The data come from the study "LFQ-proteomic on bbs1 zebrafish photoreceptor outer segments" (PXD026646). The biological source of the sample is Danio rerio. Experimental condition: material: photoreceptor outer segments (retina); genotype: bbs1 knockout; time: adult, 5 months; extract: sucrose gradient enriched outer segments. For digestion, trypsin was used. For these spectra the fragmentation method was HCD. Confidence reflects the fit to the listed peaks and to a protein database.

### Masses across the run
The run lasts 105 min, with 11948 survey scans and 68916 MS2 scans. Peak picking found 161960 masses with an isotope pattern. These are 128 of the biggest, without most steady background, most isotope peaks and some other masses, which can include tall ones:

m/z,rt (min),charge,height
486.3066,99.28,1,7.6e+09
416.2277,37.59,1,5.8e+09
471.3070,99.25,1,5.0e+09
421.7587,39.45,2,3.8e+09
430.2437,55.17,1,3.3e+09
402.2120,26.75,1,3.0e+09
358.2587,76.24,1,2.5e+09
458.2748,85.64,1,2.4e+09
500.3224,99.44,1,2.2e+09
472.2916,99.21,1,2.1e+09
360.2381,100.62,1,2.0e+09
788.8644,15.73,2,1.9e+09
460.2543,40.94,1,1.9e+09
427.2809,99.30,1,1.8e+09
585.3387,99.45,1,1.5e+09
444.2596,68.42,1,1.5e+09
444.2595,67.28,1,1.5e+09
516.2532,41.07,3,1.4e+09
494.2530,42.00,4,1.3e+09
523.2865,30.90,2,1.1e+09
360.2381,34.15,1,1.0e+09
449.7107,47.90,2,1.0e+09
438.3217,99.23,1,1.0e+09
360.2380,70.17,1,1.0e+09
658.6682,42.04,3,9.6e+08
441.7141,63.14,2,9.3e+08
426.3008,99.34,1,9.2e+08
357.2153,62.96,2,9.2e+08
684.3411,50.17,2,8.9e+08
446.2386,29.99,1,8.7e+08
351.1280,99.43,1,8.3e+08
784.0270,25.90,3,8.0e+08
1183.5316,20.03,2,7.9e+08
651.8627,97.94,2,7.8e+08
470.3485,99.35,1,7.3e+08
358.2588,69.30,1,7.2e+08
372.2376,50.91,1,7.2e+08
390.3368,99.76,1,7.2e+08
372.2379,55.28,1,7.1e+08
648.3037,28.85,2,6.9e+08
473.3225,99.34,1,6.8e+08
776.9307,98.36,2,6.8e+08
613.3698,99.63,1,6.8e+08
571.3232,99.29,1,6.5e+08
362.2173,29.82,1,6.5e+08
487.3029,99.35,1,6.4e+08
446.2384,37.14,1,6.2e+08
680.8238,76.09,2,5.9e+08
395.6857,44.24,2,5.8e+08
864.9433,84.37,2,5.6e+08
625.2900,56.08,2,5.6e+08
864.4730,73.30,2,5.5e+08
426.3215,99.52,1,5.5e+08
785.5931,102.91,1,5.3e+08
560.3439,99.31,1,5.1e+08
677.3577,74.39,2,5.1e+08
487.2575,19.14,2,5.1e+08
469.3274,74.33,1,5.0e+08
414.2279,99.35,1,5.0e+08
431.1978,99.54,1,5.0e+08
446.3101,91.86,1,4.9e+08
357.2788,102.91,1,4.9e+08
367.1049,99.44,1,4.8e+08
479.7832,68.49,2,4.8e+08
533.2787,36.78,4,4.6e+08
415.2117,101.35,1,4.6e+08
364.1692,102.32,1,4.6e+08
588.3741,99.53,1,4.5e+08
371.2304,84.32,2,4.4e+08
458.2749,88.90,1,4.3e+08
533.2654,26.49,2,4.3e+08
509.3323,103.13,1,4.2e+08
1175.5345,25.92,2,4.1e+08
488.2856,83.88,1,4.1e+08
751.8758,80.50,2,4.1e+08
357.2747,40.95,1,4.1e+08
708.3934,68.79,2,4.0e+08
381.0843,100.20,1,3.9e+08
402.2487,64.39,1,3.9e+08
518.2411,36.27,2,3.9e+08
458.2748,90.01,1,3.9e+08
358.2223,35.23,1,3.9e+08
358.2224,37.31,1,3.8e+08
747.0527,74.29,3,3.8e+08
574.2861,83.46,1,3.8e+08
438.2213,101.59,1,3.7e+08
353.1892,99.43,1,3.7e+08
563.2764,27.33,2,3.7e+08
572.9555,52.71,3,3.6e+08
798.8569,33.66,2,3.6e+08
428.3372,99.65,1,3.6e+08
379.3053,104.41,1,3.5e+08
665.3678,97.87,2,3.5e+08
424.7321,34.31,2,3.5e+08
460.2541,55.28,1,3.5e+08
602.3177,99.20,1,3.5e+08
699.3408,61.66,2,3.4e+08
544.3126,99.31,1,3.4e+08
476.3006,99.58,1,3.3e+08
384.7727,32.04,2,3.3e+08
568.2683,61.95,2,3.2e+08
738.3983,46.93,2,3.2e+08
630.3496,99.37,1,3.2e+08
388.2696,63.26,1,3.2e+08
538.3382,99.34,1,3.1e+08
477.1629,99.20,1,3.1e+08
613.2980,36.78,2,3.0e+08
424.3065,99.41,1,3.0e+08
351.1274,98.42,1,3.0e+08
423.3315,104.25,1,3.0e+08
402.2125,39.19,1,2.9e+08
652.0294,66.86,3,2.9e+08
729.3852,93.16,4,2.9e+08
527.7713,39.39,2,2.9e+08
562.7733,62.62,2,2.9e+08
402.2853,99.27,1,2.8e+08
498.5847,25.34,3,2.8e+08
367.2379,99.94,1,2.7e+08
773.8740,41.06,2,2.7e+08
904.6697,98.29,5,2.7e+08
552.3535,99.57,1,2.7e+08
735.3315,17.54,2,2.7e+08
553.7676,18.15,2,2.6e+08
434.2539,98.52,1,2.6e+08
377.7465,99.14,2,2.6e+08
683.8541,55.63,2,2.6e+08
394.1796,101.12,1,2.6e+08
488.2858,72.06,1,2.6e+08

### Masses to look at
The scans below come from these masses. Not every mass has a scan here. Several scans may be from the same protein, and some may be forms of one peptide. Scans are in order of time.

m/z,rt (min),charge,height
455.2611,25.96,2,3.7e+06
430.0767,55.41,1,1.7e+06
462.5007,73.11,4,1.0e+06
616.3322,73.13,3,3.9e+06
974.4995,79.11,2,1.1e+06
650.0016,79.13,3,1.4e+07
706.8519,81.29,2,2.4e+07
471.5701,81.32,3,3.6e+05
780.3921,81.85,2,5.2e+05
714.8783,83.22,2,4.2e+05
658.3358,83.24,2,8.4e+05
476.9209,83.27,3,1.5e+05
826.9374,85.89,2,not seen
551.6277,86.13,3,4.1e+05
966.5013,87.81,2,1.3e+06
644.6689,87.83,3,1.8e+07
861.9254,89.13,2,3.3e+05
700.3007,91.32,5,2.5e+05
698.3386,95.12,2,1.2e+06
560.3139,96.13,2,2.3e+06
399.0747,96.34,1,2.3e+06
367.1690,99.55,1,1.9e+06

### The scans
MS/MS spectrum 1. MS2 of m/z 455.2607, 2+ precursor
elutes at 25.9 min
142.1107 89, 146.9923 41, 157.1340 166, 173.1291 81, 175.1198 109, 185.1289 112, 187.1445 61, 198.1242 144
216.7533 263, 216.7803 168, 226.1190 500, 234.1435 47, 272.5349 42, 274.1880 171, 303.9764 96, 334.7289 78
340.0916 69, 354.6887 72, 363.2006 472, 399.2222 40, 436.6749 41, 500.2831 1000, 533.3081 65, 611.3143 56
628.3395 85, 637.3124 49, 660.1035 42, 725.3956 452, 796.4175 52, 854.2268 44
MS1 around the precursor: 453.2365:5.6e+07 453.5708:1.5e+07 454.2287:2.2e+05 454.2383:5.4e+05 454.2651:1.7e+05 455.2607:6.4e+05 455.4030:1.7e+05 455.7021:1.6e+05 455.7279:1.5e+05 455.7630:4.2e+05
What each peak is:
175.1198	y1 +R
274.1880	y2 +V
500.2831	y4 +PE
628.3395	y5 +Q
725.3956	y6 +P
363.2006	y6(2+)
185.1289	b2 +IA
611.3143	y5-17
354.6887	y6-17(2+)
157.1340	a2
198.1242	internal PQ-28
226.1190	internal PQ
Peptide: IAPQPEVR, 99%
Protein: Retinoid isomerohydrolase (rpe65a, Q6PBW5)

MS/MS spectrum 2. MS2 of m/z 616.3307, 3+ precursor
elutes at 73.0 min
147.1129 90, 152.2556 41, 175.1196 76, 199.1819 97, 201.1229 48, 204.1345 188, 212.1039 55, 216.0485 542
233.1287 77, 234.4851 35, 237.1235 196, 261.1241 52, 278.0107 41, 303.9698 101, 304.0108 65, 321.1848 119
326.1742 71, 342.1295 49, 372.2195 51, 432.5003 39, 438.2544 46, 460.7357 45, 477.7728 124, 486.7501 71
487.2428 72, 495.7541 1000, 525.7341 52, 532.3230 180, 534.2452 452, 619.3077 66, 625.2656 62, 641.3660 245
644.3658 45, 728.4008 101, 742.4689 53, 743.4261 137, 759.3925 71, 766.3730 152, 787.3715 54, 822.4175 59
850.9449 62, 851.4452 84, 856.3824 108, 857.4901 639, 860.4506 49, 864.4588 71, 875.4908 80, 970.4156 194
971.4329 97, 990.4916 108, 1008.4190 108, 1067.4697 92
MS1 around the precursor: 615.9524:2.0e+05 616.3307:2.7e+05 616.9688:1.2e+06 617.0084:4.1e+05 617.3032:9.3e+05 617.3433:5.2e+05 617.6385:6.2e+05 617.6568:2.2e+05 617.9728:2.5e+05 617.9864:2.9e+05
What each peak is:
147.1129	y1 +K
204.1345	y2 +G
990.4916	y8
495.7541	y8(2+)
532.3230	b4
742.4689	b6 +PL
857.4901	b7 +D
477.7728	b8(2+) +P
822.4175	b13(2+)
850.9449	b14(2+) +G
486.7501	y8-18(2+)
487.2428	y8-17(2+)
787.3715	internal PFREEQ
851.4452	b14(2+) isotope
Peptide: RYVIPLDPFREEQGK, 90%
Protein: Retinoid isomerohydrolase (rpe65a, Q6PBW5)

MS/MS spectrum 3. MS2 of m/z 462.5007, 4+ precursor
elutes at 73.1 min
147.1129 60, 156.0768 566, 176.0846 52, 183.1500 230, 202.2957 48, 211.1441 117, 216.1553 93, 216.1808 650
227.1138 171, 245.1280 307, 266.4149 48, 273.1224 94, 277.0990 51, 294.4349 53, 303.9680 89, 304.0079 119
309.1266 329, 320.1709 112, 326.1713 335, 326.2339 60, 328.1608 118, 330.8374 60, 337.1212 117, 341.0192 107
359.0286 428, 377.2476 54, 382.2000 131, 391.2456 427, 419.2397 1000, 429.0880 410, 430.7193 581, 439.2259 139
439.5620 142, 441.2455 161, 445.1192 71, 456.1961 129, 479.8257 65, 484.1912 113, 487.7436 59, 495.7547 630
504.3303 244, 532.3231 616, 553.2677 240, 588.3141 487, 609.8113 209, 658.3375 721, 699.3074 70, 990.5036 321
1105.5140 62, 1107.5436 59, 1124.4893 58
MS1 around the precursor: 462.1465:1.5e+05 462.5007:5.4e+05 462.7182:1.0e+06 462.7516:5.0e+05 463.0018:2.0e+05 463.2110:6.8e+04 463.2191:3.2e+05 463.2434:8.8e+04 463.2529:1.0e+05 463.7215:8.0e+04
The same neutral mass as scan 2, at another charge and at about the same time. Recurring here: scan 2's b4, y1, y8 and y8(2+).
What each peak is:
147.1129	y1 +K
990.5036	y8
495.7547	y8(2+)
330.8374	y8(3+)
1105.5140	y9 +D
553.2677	y9(2+)
609.8113	y10(2+) +L
658.3375	y11(2+) +P
439.2259	y11(3+)
320.1709	b2 +RY
419.2397	b3 +V
532.3231	b4 +I
391.2456	a3
504.3303	a4
326.1713	internal PLD
439.5620	y11(3+) isotope
Peptide: RYVIPLDPFREEQGK, 99%
Protein: Retinoid isomerohydrolase (rpe65a, Q6PBW5)

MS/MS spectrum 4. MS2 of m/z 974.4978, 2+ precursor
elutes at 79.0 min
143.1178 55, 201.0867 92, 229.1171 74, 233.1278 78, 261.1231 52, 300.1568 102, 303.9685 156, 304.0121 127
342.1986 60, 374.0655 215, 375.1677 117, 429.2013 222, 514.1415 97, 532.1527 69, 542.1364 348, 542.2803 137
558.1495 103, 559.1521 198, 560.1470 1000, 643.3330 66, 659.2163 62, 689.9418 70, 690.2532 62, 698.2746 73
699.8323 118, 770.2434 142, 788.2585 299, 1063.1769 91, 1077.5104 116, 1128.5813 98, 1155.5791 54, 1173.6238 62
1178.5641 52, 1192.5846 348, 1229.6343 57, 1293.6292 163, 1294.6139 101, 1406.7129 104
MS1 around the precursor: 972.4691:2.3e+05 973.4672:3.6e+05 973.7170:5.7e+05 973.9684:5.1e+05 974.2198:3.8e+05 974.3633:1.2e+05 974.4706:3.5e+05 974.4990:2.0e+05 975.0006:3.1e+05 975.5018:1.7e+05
What each peak is:
1192.5846	y10
1293.6292	y11 +T
1406.7129	y12 +L
201.0867	b2 +AE
300.1568	b3 +V
429.2013	b4 +E
542.2803	b5 +I
1077.5104	y9-18
1128.5813	y10-64
1229.6343	y11-64
Peptide: AEVEILTPVTFHGM[Oxidation]YKP, 90%
Protein: Retinoid isomerohydrolase (rpe65a, Q6PBW5)

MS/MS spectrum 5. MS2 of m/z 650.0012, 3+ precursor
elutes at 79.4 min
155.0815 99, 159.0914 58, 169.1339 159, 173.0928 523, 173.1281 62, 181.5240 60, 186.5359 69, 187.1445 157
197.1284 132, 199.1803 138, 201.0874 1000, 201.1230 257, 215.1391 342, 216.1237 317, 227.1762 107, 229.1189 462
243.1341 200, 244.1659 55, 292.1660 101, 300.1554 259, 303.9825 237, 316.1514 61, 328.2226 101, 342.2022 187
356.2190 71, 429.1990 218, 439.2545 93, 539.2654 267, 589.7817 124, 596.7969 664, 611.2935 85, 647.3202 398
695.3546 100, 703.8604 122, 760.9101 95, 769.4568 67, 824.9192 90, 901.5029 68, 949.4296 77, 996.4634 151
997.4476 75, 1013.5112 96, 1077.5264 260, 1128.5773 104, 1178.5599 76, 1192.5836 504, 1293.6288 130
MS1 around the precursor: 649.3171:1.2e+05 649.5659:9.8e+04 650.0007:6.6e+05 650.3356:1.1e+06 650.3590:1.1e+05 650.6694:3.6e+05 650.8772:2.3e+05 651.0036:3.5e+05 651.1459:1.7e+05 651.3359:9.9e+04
The same neutral mass as scan 4, at another charge and at about the same time. The peaks in common include that scan's b2, b3, b4, y10 and y11.
What each peak is:
244.1659	y2 +KP
996.4634	y8
1192.5836	y10 +PV
596.7969	y10(2+)
1293.6288	y11 +T
647.3202	y11(2+)
703.8604	y12(2+) +L
824.9192	y14(2+) +EI
201.0874	b2 +AE
300.1554	b3 +V
429.1990	b4 +E
1077.5264	y9-18
539.2654	y9-18(2+)
695.3546	y12-17(2+)
173.0928	a2
169.1339	internal PV-28
173.1281	internal VT-28
187.1445	internal LT-28
197.1284	internal PV
199.1803	internal IL-28
201.1230	internal VT
215.1391	internal LT
227.1762	internal IL
229.1189	internal EV
243.1341	internal EI
292.1660	internal YK
328.2226	internal ILT
342.2022	internal VEI
356.2190	internal EIL
Peptide: AEVEILTPVTFHGM[Oxidation]YKP, 99%
Protein: Retinoid isomerohydrolase (rpe65a, Q6PBW5)

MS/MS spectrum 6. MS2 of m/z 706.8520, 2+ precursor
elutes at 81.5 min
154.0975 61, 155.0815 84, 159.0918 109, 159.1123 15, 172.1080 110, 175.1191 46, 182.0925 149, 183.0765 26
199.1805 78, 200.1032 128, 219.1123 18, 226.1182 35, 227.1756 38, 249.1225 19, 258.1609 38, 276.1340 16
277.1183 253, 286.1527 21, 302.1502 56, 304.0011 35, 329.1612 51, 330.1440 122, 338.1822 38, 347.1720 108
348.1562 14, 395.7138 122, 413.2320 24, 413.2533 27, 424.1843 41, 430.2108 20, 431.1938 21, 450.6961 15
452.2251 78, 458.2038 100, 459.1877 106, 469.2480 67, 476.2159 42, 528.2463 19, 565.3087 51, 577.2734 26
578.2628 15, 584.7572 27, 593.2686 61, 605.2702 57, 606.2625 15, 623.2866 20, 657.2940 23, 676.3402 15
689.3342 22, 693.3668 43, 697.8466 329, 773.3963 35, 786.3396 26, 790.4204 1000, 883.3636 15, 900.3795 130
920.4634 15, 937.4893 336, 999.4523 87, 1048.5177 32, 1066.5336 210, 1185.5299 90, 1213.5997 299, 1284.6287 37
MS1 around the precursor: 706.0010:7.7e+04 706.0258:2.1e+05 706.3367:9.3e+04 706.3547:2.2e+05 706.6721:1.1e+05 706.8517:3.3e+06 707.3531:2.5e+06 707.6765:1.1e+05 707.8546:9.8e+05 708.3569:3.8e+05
What each peak is:
175.1191	y1 +R
338.1822	y2 +Y
452.2251	y3 +N
565.3087	y4 +I
693.3668	y5 +Q
790.4204	y6 +P
395.7138	y6(2+)
937.4893	y7 +F
469.2480	y7(2+)
1066.5336	y8 +E
1213.5997	y9 +F
1284.6287	y10 +A
200.1032	b2 +QA
347.1720	b3 +F
476.2159	b4 +E
623.2866	b5 +F
676.3402	y5-17
773.3963	y6-17
920.4634	y7-17
1048.5177	y8-18
182.0925	b2-18
183.0765	b2-17
329.1612	b3-18
330.1440	b3-17
458.2038	b4-18
459.1877	b4-17
605.2702	b5-18
172.1080	a2
697.8466	precursor-18(2+)
219.1123	internal AF
226.1182	internal PQ
249.1225	internal FE-28
277.1183	internal FE
348.1562	internal AFE
424.1843	internal FEF
Peptide: QAFEFPQINYR, 99%
Protein: Retinoid isomerohydrolase (rpe65a, Q6PBW5)

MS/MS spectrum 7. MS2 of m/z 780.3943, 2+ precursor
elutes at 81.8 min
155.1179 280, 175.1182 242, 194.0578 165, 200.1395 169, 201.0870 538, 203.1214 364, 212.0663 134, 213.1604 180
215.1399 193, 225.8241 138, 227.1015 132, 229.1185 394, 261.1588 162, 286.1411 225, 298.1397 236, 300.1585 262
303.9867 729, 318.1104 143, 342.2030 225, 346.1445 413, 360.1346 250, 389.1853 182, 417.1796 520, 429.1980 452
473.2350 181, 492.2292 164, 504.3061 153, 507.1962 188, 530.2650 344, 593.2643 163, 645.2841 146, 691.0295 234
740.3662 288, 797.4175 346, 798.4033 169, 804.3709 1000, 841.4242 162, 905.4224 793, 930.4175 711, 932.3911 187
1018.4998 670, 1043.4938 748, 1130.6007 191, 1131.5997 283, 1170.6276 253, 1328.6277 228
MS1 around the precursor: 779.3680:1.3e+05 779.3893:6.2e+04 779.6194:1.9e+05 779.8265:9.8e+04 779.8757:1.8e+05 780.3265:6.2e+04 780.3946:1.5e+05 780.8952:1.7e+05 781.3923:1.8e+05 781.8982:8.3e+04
Compared with scan 4, the neutral mass is about 388.21 Da lighter. Recurring here: scan 4's b2, b3 and b4. Moved by the same mass: that scan's y10 to 804.3709 (y7 here), y11 to 905.4224 (y8 here), y12 to 1018.4998 (y9 here).
What each peak is:
360.1346	y3 +HGM[Oxidation]
507.1962	y4 +F
804.3709	y7 +PVT
905.4224	y8 +T
1018.4998	y9 +L
1131.5997	y10 +I
201.0870	b2 +AE
300.1585	b3 +V
429.1980	b4 +E
841.4242	y8-64
342.2030	internal VEI
Peptide: AEVEILTPVTFHGM[Oxidation], 95%
Protein: Retinoid isomerohydrolase (rpe65a, Q6PBW5)

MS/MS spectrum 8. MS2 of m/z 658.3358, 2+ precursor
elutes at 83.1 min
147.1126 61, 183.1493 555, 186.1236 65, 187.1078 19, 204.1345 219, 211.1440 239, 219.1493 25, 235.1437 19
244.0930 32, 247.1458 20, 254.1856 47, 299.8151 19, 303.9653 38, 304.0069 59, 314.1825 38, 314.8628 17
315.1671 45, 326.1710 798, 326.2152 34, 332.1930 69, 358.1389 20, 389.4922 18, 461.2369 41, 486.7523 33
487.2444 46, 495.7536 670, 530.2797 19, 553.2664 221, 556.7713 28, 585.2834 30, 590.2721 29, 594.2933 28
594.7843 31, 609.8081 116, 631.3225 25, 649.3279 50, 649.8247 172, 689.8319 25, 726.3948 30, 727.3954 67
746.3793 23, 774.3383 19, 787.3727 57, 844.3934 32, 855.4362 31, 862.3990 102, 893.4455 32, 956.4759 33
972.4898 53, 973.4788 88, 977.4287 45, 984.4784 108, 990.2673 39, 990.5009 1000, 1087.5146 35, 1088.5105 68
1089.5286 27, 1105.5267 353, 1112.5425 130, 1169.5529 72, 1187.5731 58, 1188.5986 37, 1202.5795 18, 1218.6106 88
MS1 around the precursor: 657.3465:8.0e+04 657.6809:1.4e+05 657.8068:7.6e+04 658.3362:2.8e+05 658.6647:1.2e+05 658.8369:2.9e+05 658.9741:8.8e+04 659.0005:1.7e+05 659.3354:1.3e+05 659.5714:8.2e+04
Compared with scan 2, the neutral mass is about 531.31 Da lighter. Shared peaks include that scan's y1, y2, y8 and y8(2+). Moved by the same mass, divided by the ion's charge: that scan's b7 to 326.1710 (b3 here), b13(2+) to 556.7713 (b9(2+) here), b14(2+) to 585.2834 (b10(2+) here).
What each peak is:
147.1126	y1 +K
204.1345	y2 +G
332.1930	y3 +Q
461.2369	y4 +E
590.2721	y5 +E
746.3793	y6 +R
893.4455	y7 +F
990.5009	y8 +P
495.7536	y8(2+)
1105.5267	y9 +D
553.2664	y9(2+)
1218.6106	y10 +L
609.8081	y10(2+)
211.1440	b2 +PL
326.1710	b3 +D
726.3948	b6 +PFR
855.4362	b7 +E
984.4784	b8 +E
1112.5425	b9 +Q
556.7713	b9(2+)
1169.5529	b10 +G
585.2834	b10(2+)
186.1236	y2-18
187.1078	y2-17
314.1825	y3-18
315.1671	y3-17
972.4898	y8-18
973.4788	y8-17
486.7523	y8-18(2+)
487.2444	y8-17(2+)
1087.5146	y9-18
1088.5105	y9-17
183.1493	a2
649.3279	precursor-18(2+)
649.8247	precursor-17(2+)
787.3727	internal PFREEQ
Peptide: PLDPFREEQGK, 99%
Protein: Retinoid isomerohydrolase (rpe65a, Q6PBW5)

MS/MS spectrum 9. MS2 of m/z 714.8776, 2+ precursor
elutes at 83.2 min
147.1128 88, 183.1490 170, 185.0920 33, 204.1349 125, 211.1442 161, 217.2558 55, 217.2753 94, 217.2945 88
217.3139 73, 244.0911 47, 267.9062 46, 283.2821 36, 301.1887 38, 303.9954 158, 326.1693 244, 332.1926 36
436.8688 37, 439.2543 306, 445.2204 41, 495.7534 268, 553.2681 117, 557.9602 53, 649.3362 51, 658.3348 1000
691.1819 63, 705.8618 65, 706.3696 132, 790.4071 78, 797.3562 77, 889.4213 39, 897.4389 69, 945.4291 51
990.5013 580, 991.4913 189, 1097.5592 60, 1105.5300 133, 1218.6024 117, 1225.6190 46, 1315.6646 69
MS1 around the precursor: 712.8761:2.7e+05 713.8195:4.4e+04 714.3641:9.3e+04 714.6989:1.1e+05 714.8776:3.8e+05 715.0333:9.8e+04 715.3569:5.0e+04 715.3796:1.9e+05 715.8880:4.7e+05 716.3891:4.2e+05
Compared with scan 8, the neutral mass is about 113.08 Da heavier. The two peak together, so the shorter may have broken off the longer in the ion source. The peaks in common include scan 8's y1, y2, y3, y8, y8(2+), y9, y9(2+) and y10. Moved by the same mass: that scan's b3 to 439.2543 (b4 here), b8 to 1097.5592 (b9 here), b9 to 1225.6190 (b10 here).
What each peak is:
147.1128	y1 +K
204.1349	y2 +G
332.1926	y3 +Q
990.5013	y8
495.7534	y8(2+)
1105.5300	y9 +D
553.2681	y9(2+)
1218.6024	y10 +L
1315.6646	y11 +P
658.3348	y11(2+)
211.1442	b2 +IP
439.2543	b4 +LD
1097.5592	b9
1225.6190	b10 +Q
649.3362	y11-18(2+)
183.1490	a2
706.3696	precursor-17(2+)
326.1693	internal PLD
Peptide: IPLDPFREEQGK, 99%
Protein: Retinoid isomerohydrolase (rpe65a, Q6PBW5)

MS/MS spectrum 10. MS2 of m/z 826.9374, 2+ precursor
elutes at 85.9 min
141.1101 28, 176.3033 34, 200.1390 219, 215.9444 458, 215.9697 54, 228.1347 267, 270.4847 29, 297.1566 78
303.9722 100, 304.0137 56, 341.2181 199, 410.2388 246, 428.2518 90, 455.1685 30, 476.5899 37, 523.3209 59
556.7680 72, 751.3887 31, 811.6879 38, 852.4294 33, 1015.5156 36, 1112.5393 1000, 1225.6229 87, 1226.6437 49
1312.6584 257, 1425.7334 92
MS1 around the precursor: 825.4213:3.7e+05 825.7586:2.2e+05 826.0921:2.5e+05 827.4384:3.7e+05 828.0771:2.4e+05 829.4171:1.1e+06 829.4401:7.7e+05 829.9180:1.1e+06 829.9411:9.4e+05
What each peak is:
751.3887	y7
852.4294	y8 +T
1112.5393	y10 +PY
556.7680	y10(2+)
1225.6229	y11 +L
1312.6584	y12 +S
1425.7334	y13 +I
228.1347	b2 +NL
341.2181	b3 +I
428.2518	b4 +S
410.2388	b4-18
523.3209	b5-18
200.1390	a2
Peptide: NLISLPYTTATATMR, 90%
Protein: Retinoid isomerohydrolase (rpe65a, Q6PBW5)

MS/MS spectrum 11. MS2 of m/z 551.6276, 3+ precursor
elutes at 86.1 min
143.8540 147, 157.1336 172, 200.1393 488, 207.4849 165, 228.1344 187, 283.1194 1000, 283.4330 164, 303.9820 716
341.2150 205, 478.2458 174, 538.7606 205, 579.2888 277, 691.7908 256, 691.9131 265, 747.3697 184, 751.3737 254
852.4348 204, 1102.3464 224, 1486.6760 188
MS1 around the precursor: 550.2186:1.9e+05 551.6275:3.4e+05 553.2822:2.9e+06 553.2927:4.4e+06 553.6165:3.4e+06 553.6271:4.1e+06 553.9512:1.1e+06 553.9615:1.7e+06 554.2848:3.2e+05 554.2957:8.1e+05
Same neutral mass as scan 10, in a different charge state and at about the same time. Shared peaks include that scan's b2, b3, y7 and y8.
What each peak is:
478.2458	y4
579.2888	y5 +T
751.3737	y7 +TA
852.4348	y8 +T
228.1344	b2 +NL
341.2150	b3 +I
200.1393	a2
Peptide: NLISLPYTTATATMR, 90%
Protein: Retinoid isomerohydrolase (rpe65a, Q6PBW5)

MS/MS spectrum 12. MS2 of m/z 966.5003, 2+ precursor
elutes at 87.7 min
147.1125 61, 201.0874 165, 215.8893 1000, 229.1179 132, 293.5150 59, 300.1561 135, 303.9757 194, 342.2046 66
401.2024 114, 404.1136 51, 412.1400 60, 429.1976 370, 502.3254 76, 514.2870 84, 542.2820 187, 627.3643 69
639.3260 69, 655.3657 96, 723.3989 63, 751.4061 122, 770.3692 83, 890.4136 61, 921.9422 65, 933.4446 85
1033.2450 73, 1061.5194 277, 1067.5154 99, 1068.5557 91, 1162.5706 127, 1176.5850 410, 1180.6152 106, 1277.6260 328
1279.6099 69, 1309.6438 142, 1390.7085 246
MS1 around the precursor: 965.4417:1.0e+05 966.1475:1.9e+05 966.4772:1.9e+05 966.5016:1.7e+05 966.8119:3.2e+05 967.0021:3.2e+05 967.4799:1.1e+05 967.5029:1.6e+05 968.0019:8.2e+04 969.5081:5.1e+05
Relative to scan 4, this peptide measures about 15.99 Da lighter. Recurring here: that scan's b2, b3, b4 and b5. Shifted by that mass: that scan's y10 to 1176.5850, y11 to 1277.6260, y12 to 1390.7085.
What each peak is:
1176.5850	y10
1277.6260	y11 +T
639.3260	y11(2+)
1390.7085	y12 +L
201.0874	b2 +AE
300.1561	b3 +V
429.1976	b4 +E
542.2820	b5 +I
655.3657	b6 +L
1061.5194	y9-18
401.2024	a4
514.2870	a5
229.1179	internal EV
342.2046	internal VEI
Peptide: AEVEILTPVTFHGMYKP, 90%
Protein: Retinoid isomerohydrolase (rpe65a, Q6PBW5)

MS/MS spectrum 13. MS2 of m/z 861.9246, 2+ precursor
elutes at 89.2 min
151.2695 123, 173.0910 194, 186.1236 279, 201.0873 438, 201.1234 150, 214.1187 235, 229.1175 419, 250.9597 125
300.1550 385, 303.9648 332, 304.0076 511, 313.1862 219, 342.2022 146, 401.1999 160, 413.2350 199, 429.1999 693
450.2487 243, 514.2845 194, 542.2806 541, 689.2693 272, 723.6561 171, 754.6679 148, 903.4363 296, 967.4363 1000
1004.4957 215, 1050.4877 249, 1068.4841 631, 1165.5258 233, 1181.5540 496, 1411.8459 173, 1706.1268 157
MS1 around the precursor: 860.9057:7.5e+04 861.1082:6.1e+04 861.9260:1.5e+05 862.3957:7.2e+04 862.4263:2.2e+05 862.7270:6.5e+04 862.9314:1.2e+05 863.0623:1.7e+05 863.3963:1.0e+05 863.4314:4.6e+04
Relative to scan 7, this peptide measures about 163.06 Da heavier. The peaks in common include that scan's b2, b3 and b4. Moved by the same mass: that scan's y7 to 967.4363 (y8 here), y8 to 1068.4841 (y9 here), y9 to 1181.5540 (y10 here).
What each peak is:
967.4363	y8
1068.4841	y9 +T
1181.5540	y10 +L
201.0873	b2 +AE
300.1550	b3 +V
429.1999	b4 +E
542.2806	b5 +I
903.4363	y8-64
1050.4877	y9-18
173.0910	a2
514.2845	a5
201.1234	internal VT
229.1175	internal EV
342.2022	internal VEI
Peptide: AEVEILTPVTFHGM[Oxidation]Y, 90%
Protein: Retinoid isomerohydrolase (rpe65a, Q6PBW5)

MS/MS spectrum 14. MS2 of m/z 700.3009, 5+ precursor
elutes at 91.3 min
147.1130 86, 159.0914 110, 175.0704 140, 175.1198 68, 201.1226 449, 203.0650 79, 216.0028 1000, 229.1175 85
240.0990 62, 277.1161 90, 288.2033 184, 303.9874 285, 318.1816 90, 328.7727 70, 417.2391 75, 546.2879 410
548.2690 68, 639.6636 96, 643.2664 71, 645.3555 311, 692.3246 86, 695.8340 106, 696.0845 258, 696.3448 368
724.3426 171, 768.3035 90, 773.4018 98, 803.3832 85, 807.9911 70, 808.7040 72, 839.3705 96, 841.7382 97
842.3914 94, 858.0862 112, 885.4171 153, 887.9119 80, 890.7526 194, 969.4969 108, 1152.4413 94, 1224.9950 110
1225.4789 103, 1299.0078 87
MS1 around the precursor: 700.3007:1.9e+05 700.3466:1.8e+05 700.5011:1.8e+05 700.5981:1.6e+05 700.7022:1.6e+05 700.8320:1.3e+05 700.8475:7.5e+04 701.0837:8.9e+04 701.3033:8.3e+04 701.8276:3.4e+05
What each peak is:
175.1198	y1 +R
288.2033	y2 +I
417.2391	y3 +E
546.2879	y4 +E
645.3555	y5 +V
773.4018	y6 +Q
203.0650	b2 +DS
1224.9950	b20(2+)
885.4171	y7-17
175.0704	a2
Peptide: DSDDDEEVVHVDRDHFM[Oxidation]DEFFEQVEEIR, 90%
Protein: Syntaxin-1B (stx1b, Q9I9P6)

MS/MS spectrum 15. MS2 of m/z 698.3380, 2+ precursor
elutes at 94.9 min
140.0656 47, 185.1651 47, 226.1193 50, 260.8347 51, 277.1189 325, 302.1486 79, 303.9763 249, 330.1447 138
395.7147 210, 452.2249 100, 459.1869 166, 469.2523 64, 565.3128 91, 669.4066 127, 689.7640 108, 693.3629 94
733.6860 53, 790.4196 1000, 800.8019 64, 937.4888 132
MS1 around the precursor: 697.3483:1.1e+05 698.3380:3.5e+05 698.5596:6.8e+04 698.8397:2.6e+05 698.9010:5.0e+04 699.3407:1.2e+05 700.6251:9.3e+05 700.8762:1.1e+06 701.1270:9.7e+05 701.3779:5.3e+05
Relative to scan 6, the neutral mass is about 17.03 Da lighter. Shared peaks include that scan's y3, y4, y5, y6, y6(2+), y7 and y7(2+). Shifted by that mass: that scan's b3 to 330.1447, b4 to 459.1869.
What each peak is:
452.2249	y3 +NYR
565.3128	y4 +I
693.3629	y5 +Q
790.4196	y6 +P
395.7147	y6(2+)
937.4888	y7 +F
469.2523	y7(2+)
330.1447	b3 +[Gln->pyro-Glu]-QAF
459.1869	b4 +E
302.1486	a3
226.1193	internal PQ
277.1189	internal FE
Peptide: [Gln->pyro-Glu]-QAFEFPQINYR, 99%
Protein: Retinoid isomerohydrolase (rpe65a, Q6PBW5)

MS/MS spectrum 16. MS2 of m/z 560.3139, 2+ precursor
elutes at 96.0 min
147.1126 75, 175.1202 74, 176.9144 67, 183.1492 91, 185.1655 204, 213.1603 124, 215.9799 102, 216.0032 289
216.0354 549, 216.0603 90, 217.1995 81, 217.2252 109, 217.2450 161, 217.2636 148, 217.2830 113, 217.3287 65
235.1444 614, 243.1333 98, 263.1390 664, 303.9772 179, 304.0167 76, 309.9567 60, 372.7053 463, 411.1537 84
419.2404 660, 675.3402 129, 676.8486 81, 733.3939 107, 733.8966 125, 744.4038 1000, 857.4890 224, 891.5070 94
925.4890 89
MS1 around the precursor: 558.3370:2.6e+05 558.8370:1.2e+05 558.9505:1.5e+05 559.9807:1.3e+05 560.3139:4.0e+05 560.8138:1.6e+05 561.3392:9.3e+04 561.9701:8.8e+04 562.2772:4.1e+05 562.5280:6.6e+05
What each peak is:
175.1202	y1 +R
419.2404	y3 +PF
744.4038	y6 +PLD
372.7053	y6(2+)
857.4890	y7 +I
263.1390	b2 +YV
235.1444	a2
185.1655	internal VI-28
213.1603	internal VI
Peptide: YVIPLDPFR, 95%
Protein: Retinoid isomerohydrolase (rpe65a, Q6PBW5)

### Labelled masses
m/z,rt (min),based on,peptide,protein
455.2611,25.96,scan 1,IAPQPEVR,rpe65a
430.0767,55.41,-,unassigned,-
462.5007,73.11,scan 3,RYVIPLDPFREEQGK,rpe65a
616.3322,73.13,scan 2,RYVIPLDPFREEQGK,rpe65a
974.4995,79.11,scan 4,AEVEILTPVTFHGM[Oxidation]YKP,rpe65a
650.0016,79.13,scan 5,AEVEILTPVTFHGM[Oxidation]YKP,rpe65a
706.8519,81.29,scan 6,QAFEFPQINYR,rpe65a
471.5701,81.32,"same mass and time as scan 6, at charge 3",QAFEFPQINYR,rpe65a
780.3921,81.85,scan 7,AEVEILTPVTFHGM[Oxidation],rpe65a
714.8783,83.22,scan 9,IPLDPFREEQGK,rpe65a
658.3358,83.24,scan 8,PLDPFREEQGK,rpe65a
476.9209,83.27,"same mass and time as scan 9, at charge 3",IPLDPFREEQGK,rpe65a
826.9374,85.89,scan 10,NLISLPYTTATATMR,rpe65a
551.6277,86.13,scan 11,NLISLPYTTATATMR,rpe65a
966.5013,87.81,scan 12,AEVEILTPVTFHGMYKP,rpe65a
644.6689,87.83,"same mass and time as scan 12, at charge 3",AEVEILTPVTFHGMYKP,rpe65a
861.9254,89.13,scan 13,AEVEILTPVTFHGM[Oxidation]Y,rpe65a
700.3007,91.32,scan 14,DSDDDEEVVHVDRDHFM[Oxidation]DEFFEQVEEIR,stx1b
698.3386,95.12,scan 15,[Gln->pyro-Glu]-QAFEFPQINYR,rpe65a
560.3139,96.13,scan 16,YVIPLDPFR,rpe65a
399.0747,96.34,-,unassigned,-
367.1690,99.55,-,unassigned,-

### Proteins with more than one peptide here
- Scans 1, 2, 3, 4, 5, 6, 7, 8, 9, 10, 11, 12, 13, 15 and 16: 10 peptides of Retinoid isomerohydrolase (rpe65a, Q6PBW5). These scans cover residues 359-396, 414-424 and 515-531 of its 531 residues.